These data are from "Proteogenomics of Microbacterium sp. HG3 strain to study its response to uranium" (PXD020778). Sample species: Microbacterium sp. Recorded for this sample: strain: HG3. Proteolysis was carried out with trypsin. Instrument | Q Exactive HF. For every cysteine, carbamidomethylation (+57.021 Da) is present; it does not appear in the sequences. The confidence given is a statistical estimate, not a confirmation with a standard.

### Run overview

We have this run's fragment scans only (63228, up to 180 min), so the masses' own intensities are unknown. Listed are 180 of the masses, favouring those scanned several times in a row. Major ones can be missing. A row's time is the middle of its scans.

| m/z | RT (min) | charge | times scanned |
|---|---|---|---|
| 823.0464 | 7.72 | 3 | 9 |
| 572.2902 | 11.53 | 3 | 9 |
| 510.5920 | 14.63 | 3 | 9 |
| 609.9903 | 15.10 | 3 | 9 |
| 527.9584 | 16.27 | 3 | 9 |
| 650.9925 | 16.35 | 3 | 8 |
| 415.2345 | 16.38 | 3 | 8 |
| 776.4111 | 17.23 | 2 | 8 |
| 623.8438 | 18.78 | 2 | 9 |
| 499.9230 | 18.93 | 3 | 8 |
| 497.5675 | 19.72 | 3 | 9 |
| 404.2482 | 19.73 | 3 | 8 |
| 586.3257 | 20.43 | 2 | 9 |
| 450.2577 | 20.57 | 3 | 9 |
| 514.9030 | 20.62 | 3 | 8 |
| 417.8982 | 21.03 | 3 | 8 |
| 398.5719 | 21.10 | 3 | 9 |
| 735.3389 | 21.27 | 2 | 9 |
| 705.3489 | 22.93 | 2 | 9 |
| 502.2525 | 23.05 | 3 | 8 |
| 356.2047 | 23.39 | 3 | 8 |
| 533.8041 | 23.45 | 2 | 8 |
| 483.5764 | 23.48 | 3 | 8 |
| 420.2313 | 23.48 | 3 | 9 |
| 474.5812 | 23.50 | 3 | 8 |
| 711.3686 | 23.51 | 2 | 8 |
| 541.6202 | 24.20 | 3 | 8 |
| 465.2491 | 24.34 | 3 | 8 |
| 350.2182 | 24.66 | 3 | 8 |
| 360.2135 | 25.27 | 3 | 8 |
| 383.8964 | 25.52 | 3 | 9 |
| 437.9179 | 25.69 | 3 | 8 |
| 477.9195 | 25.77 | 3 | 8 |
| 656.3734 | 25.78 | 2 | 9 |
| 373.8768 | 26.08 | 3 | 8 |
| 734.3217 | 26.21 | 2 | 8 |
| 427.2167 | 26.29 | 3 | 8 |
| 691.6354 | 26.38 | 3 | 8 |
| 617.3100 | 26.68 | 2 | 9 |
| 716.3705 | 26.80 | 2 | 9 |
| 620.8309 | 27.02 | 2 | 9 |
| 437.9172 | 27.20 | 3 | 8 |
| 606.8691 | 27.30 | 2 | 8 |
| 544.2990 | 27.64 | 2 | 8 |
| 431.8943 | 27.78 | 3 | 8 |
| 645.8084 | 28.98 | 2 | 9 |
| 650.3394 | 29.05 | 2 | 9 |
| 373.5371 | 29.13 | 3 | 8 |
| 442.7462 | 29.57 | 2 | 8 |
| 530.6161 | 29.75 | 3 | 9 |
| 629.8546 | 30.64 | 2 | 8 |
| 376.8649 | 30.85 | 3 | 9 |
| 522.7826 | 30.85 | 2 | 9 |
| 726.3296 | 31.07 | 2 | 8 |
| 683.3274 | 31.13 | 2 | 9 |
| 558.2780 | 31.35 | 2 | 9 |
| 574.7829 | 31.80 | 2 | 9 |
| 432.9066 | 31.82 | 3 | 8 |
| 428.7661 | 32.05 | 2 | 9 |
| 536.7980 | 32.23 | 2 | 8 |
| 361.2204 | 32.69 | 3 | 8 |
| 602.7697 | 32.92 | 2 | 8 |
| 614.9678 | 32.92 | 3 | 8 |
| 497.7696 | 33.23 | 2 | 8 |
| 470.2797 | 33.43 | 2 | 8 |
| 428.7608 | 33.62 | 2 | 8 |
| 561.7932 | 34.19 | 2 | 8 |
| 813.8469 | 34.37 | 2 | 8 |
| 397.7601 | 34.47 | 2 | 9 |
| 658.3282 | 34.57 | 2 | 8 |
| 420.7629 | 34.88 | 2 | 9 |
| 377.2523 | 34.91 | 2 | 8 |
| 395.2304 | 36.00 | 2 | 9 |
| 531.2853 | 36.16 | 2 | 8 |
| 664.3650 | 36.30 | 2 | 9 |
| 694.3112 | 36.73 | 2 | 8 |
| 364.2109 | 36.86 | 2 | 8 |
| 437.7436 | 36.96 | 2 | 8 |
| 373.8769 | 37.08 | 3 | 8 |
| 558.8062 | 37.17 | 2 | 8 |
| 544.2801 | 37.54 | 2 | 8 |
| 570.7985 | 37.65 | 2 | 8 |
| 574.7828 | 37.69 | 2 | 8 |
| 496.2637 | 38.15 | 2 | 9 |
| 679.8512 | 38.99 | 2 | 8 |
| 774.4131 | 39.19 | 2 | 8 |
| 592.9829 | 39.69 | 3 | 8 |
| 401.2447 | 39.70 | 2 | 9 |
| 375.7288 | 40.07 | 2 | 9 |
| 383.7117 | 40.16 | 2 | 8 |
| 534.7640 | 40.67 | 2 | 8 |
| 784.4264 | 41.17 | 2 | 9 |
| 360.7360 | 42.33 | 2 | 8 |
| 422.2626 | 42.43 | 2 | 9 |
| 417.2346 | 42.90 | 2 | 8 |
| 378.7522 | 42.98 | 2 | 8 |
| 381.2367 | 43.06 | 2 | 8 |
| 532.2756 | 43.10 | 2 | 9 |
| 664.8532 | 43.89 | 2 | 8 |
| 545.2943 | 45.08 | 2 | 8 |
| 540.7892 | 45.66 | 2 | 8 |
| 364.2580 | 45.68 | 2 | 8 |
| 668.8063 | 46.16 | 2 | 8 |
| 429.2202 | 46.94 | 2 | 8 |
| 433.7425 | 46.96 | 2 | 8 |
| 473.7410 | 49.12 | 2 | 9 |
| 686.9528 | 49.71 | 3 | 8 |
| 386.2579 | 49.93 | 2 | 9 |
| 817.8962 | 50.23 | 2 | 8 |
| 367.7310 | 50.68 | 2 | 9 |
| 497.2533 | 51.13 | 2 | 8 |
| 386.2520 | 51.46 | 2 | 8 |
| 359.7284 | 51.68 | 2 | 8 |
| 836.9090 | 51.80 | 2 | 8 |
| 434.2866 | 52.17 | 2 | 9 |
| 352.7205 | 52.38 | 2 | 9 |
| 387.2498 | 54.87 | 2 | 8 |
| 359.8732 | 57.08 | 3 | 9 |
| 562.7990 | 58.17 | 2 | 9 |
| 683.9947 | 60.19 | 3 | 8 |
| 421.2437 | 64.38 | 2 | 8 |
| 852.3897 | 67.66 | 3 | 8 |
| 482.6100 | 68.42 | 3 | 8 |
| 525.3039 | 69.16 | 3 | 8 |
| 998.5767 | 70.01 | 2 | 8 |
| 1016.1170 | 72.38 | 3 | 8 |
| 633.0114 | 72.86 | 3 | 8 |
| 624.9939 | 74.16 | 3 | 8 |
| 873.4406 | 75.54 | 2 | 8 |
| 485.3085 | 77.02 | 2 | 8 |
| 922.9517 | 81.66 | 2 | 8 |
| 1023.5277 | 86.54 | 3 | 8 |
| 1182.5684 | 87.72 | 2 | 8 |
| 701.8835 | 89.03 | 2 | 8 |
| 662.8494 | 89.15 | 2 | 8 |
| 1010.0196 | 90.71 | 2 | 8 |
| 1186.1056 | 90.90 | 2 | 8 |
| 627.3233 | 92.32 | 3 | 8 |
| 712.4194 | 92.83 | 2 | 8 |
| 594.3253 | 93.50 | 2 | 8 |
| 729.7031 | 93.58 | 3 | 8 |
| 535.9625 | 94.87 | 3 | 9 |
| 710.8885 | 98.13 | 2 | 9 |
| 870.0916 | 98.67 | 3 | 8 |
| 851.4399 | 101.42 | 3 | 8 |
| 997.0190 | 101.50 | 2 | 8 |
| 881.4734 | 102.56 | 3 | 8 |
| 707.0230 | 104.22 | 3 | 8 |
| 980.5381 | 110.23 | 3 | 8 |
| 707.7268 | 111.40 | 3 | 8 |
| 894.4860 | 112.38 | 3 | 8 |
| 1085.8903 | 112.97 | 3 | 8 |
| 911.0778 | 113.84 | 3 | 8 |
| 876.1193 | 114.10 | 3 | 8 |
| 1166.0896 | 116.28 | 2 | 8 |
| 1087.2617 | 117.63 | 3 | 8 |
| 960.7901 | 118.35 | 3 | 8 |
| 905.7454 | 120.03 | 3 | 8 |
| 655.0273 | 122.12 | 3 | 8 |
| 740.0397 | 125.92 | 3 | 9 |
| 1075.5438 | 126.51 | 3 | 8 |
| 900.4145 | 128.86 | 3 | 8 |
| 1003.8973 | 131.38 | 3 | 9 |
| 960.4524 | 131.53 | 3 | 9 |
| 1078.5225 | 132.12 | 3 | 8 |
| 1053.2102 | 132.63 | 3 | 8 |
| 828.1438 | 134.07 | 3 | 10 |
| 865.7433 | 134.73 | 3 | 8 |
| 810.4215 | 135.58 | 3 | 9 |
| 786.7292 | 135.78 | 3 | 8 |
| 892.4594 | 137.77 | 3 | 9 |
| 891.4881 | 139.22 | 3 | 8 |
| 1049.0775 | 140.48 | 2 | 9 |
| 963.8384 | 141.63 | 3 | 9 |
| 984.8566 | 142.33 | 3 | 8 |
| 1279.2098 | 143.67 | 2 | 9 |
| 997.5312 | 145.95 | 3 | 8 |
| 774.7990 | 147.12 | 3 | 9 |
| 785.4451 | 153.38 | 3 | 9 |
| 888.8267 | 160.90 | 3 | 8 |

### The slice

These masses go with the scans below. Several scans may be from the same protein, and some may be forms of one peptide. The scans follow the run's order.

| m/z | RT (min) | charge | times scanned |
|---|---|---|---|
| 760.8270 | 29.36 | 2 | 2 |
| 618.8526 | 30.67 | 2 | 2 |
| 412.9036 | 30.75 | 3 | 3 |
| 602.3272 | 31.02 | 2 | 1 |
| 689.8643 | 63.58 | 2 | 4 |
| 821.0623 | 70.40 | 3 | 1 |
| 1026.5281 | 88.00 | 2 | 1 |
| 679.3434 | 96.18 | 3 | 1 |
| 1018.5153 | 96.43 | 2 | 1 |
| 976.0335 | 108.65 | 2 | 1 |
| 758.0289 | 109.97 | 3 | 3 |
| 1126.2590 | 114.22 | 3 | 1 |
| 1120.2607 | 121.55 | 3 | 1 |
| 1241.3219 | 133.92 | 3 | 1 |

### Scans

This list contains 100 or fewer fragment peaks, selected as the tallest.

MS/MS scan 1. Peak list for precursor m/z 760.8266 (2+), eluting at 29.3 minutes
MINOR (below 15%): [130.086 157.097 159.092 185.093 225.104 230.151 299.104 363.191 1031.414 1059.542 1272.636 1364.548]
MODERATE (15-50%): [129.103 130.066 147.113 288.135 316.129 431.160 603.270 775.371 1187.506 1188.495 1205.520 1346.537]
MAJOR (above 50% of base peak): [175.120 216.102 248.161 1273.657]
Hits: {"WEPSMDEAERDR": "very likely, 90%"}
Peak annotations: 175.120 -> y1 | 775.371 -> y6 | 1205.520 -> y10 | 603.270 -> y10(2+) | 316.129 -> b2 | 1346.537 -> b11 | 1187.506 -> y10-H2O | 1188.495 -> y10-NH3 | 288.135 -> a2 | 157.097 -> PS-CO internal | 185.093 -> PS internal | 431.160 -> PSMD internal | 159.092 -> immonium W

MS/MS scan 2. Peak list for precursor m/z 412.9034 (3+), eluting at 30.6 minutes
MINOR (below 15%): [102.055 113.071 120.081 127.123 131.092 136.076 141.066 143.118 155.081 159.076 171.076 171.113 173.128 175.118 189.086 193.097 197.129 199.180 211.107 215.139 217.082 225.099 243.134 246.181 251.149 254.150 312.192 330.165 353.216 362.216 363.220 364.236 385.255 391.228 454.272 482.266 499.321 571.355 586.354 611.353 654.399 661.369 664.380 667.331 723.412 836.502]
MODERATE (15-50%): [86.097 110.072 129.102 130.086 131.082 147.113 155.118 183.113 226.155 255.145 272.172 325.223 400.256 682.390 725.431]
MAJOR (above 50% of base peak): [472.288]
Hits: {"ASEILHSVPGVK": "near certain, 98%"}
Peak annotations: 147.113 -> y1 | 246.181 -> y2 | 400.256 -> y4 | 499.321 -> y5 | 586.354 -> y6 | 723.412 -> y7 | 362.216 -> y7(2+) | 836.502 -> y8 | 159.076 -> b2 | 129.102 -> y1-H2O | 130.086 -> y1-NH3 | 141.066 -> b2-H2O | 131.082 -> a2 | 254.150 -> VPG internal | 330.165 -> SEI internal | 353.216 -> VPGV internal | 364.236 -> ILH internal | 86.097 -> immonium L/I | 102.055 -> immonium E | 110.072 -> immonium H | 131.092 -> y1-NH3 M+1

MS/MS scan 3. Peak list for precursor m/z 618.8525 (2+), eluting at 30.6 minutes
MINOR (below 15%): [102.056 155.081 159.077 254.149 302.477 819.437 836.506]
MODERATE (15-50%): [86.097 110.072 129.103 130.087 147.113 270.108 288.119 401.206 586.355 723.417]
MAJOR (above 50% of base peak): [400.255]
Same neutral mass as scan 2, in a different charge state and at about the same time. Recurring here: scan 2's b2, y1, y4, y6, y7 and y8.
Hits: {"ASEILHSVPGVK": "near certain, 99%"}
Peak annotations: 147.113 -> y1 | 400.255 -> y4 | 586.355 -> y6 | 723.417 -> y7 | 836.506 -> y8 | 159.077 -> b2 | 288.119 -> b3 | 401.206 -> b4 | 129.103 -> y1-H2O | 130.087 -> y1-NH3 | 270.108 -> b3-H2O | 819.437 -> b8-H2O | 155.081 -> PG internal | 254.149 -> VPG internal | 86.097 -> immonium L/I | 102.056 -> immonium E | 110.072 -> immonium H

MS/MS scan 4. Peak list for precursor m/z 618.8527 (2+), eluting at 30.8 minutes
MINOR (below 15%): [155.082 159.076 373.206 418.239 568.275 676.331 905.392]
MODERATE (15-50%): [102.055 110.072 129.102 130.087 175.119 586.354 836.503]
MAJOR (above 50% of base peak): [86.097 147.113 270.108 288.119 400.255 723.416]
The same precursor as scan 3 and at about the same time. Shared peaks include that scan's b2, b3, y1, y4, y6, y7 and y8.
Hits: {"ASEILHSVPGVK": "near certain, 99%"}
Peak annotations: 147.113 -> y1 | 400.255 -> y4 | 586.354 -> y6 | 723.416 -> y7 | 836.503 -> y8 | 159.076 -> b2 | 288.119 -> b3 | 129.102 -> y1-H2O | 130.087 -> y1-NH3 | 270.108 -> b3-H2O | 155.082 -> PG internal | 86.097 -> immonium L/I | 102.055 -> immonium E | 110.072 -> immonium H
Likely interfering peptide: TDHTLPATINDEEATAR (3+, m/z 618.97): 175.119 -> y1 | 418.239 -> y4 | 568.275 -> b5 | 676.331 -> y6 | 905.392 -> y8

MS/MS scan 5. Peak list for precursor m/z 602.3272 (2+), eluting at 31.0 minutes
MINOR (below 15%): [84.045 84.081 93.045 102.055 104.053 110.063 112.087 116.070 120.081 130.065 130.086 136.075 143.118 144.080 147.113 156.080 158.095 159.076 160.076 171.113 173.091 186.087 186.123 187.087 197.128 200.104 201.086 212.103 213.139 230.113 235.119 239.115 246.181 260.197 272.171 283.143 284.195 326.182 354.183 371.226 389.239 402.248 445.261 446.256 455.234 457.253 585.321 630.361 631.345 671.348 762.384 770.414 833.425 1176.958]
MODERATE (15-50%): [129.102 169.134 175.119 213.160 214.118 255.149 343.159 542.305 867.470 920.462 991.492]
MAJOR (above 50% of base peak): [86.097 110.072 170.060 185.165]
Hits: unassigned

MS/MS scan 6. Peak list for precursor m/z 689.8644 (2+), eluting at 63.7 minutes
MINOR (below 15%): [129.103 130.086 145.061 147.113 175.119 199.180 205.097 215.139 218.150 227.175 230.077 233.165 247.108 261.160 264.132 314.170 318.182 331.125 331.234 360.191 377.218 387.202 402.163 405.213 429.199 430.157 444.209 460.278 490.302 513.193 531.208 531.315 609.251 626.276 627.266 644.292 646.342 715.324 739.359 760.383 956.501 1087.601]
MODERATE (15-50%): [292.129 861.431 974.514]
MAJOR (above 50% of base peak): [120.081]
Hits: {"SGFILTNDAELAK": "near certain, 99%"}
Peak annotations: 147.113 -> y1 | 218.150 -> y2 | 331.234 -> y3 | 460.278 -> y4 | 531.315 -> y5 | 646.342 -> y6 | 760.383 -> y7 | 861.431 -> y8 | 974.514 -> y9 | 1087.601 -> y10 | 145.061 -> b2 | 292.129 -> b3 | 405.213 -> b4 | 129.103 -> y1-H2O | 130.086 -> y1-NH3 | 956.501 -> y9-H2O | 387.202 -> b4-H2O | 264.132 -> a3 | 377.218 -> a4 | 199.180 -> IL-CO internal | 205.097 -> GF internal | 215.139 -> LT internal | 227.175 -> IL internal | 230.077 -> ND internal | 233.165 -> FI-CO internal | 261.160 -> FI internal | 314.170 -> AEL internal | 318.182 -> GFI internal | 331.125 -> TND internal | 402.163 -> TNDA internal | 429.199 -> DAEL internal | 430.157 -> NDAE internal | 444.209 -> LTND internal | 120.081 -> immonium F

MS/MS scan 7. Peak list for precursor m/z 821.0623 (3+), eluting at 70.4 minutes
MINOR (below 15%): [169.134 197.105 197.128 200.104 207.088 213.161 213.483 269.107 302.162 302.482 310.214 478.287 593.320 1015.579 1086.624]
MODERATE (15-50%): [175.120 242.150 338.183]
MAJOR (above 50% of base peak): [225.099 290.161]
Hits: {"HSLPVLAGDSDAGAFDLSDDRFR": "toss-up, 60%", "anything else": "toss-up, 40%"}
Peak annotations: 175.120 -> y1 | 478.287 -> y3 | 593.320 -> y4 | 225.099 -> b2 | 338.183 -> b3 | 207.088 -> b2-H2O | 197.105 -> a2 | 169.134 -> PV-CO internal | 197.128 -> PV internal | 200.104 -> AGA internal | 213.161 -> VL internal | 242.150 -> LAG internal | 310.214 -> LPV internal

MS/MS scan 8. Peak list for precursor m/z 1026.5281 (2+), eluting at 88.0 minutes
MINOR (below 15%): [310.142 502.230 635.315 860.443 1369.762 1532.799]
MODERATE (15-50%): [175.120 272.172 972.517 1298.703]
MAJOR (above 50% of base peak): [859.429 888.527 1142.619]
Hits: {"EFTAAYAGVGILPPTYEPR": "very likely, 90%"}
Peak annotations: 175.120 -> y1 | 272.172 -> y2 | 859.429 -> y7 | 972.517 -> y8 | 1142.619 -> y10 | 1298.703 -> y12 | 1369.762 -> y13 | 1532.799 -> y14 | 502.230 -> b5-H2O

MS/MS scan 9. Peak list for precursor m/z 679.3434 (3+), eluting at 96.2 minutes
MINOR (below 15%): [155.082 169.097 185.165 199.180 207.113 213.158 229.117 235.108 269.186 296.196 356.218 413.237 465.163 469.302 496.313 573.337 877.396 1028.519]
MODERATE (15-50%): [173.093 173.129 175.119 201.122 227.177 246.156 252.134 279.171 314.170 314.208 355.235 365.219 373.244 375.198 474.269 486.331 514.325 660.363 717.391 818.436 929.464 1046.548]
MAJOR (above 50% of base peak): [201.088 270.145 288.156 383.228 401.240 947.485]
Hits: {"AEIVSFDDLVETGSVVEAR": "near certain, 99%"}
Peak annotations: 175.119 -> y1 | 246.156 -> y2 | 375.198 -> y3 | 474.269 -> y4 | 573.337 -> y5 | 660.363 -> y6 | 717.391 -> y7 | 818.436 -> y8 | 947.485 -> y9 | 1046.548 -> y10 | 201.088 -> b2 | 314.170 -> b3 | 413.237 -> b4 | 877.396 -> b8 | 929.464 -> y9-H2O | 173.093 -> a2 | 185.165 -> IV-CO internal | 201.122 -> DL-CO internal | 207.113 -> SF-CO internal | 213.158 -> IV internal | 229.117 -> DL internal | 235.108 -> SF internal | 465.163 -> SFDD internal

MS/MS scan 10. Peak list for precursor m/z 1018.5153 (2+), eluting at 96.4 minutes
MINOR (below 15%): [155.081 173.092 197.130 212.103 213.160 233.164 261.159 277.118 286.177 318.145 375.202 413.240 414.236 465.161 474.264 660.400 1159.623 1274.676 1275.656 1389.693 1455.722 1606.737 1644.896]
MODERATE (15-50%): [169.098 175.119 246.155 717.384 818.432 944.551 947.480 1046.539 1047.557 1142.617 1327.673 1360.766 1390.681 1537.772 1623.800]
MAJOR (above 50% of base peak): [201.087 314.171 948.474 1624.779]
Same neutral mass as scan 9, at another charge and at about the same time. Shared peaks include that scan's y1, y2, y3, y4, y7, y8, y9 and y10.
Hits: {"AEIVSFDDLVETGSVVEAR": "near certain, 99%"}
Peak annotations: 175.119 -> y1 | 246.155 -> y2 | 375.202 -> y3 | 474.264 -> y4 | 717.384 -> y7 | 818.432 -> y8 | 947.480 -> y9 | 1046.539 -> y10 | 1159.623 -> y11 | 1274.676 -> y12 | 1389.693 -> y13 | 1623.800 -> y15 | 201.087 -> b2 | 314.171 -> b3 | 413.240 -> b4 | 1142.617 -> y11-NH3 | 1606.737 -> y15-NH3 | 173.092 -> a2 | 286.177 -> a3 | 213.160 -> IV internal | 465.161 -> SFDD internal

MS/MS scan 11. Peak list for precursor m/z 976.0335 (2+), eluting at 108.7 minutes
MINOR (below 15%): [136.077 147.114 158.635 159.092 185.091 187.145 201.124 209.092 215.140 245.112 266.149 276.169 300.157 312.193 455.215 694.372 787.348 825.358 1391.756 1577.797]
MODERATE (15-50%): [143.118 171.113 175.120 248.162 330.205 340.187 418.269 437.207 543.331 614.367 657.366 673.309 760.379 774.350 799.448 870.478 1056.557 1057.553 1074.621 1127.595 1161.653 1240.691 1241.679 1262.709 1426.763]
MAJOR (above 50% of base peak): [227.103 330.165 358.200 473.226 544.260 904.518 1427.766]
Hits: {"GIAPSVWLAWAGQAPGLTR": "very likely, 85%", "GLAPSVWLAWAGQAPGLTR": "long shot, 15%"}
The sequence fits with Ile and with Leu.
Peak annotations for the leading candidate: 175.120 -> y1 | 276.169 -> y2 | 543.331 -> y5 | 614.367 -> y6 | 799.448 -> y8 | 870.478 -> y9 | 1056.557 -> y10 | 1127.595 -> y11 | 1240.691 -> y12 | 1426.763 -> y13 | 171.113 -> b2 | 143.118 -> a2 | 159.092 -> immonium W

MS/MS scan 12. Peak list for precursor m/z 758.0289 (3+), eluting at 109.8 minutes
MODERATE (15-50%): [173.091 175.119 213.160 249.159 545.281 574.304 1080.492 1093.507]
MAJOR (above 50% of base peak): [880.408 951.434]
Hits: {"TAFFDAVEQAVAAAGGTESASGSK": "toss-up, 60%", "anything else": "toss-up, 40%"}
Peak annotations: 880.408 -> y10 | 951.434 -> y11 | 1093.507 -> y13 | 173.091 -> b2 | 1080.492 -> b10

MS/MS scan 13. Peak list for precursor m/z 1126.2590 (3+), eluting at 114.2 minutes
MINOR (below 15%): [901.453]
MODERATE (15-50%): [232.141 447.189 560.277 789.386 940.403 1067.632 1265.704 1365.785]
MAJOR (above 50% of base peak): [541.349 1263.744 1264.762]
Hits: {"AM[+15.9949]EVLIDLPGASTENPADVATPVGDAALVPLVGR as its M+2 isotope": "toss-up, 55%", "anything else": "toss-up, 45%"}
Peak annotations: 232.141 -> y2 | 541.349 -> y5 | 1067.632 -> y11 | 1263.744 -> y13 | 447.189 -> b4 | 560.277 -> b5 | 901.453 -> b8

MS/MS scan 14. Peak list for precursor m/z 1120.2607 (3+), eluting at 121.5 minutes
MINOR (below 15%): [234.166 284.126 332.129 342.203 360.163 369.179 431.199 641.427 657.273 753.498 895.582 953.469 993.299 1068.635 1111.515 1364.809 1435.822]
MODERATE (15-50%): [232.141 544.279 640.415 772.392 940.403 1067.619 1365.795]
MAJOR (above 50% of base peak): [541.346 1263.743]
Hits: {"AMEVLIDLPGASTENPADVATPVGDAALVPLVGR": "very likely, 90%"}
Peak annotations: 232.141 -> y2 | 541.346 -> y5 | 640.415 -> y6 | 753.498 -> y7 | 895.582 -> y9 | 1067.619 -> y11 | 1263.743 -> y13 | 1364.809 -> y14 | 1435.822 -> y15 | 332.129 -> b3 | 431.199 -> b4 | 544.279 -> b5 | 772.392 -> b7 | 284.126 -> PAD internal | 342.203 -> EVL internal | 369.179 -> PVGD internal

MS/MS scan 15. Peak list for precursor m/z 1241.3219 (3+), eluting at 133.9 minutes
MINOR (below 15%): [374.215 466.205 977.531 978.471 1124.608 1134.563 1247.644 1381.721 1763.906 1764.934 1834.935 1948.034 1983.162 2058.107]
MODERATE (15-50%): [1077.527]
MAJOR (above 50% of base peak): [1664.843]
Hits: {"AGHAEPTSGVAVGLTQANLIAVPADWAFETLLFAQR": "very likely, 90%"}
Peak annotations: 374.215 -> y3 | 977.531 -> y8 | 1124.608 -> y9 | 1381.721 -> y11 | 1664.843 -> y14 | 1763.906 -> y15 | 1834.935 -> y16 | 1948.034 -> y17 | 466.205 -> b5 | 978.471 -> b11 | 1077.527 -> b12 | 1134.563 -> b13 | 1247.644 -> b14 | 2058.107 -> b22

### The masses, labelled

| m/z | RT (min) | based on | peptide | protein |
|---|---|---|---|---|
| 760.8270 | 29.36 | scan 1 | WEPSMDEAERDR | - |
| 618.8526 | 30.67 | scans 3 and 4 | ASEILHSVPGVK | - |
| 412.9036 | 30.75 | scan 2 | ASEILHSVPGVK | - |
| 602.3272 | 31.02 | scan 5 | not assigned | - |
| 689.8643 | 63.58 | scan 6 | SGFILTNDAELAK | - |
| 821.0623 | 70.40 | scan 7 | HSLPVLAGDSDAGAFDLSDDRFR (uncertain) | - |
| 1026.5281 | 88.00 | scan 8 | EFTAAYAGVGILPPTYEPR | - |
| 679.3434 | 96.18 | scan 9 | AEIVSFDDLVETGSVVEAR | - |
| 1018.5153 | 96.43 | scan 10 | AEIVSFDDLVETGSVVEAR | - |
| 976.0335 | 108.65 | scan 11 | GIAPSVWLAWAGQAPGLTR | Thiol reductant ABC exporter subunit CydD (A0A4Y4BC95) |
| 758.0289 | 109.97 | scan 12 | TAFFDAVEQAVAAAGGTESASGSK (uncertain) | - |
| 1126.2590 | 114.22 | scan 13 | AM[+15.9949]EVLIDLPGASTENPADVATPVGDAALVPLVGR as its M+2 isotope (uncertain) | - |
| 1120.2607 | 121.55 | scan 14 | AMEVLIDLPGASTENPADVATPVGDAALVPLVGR | - |
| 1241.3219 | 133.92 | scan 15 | AGHAEPTSGVAVGLTQANLIAVPADWAFETLLFAQR | - |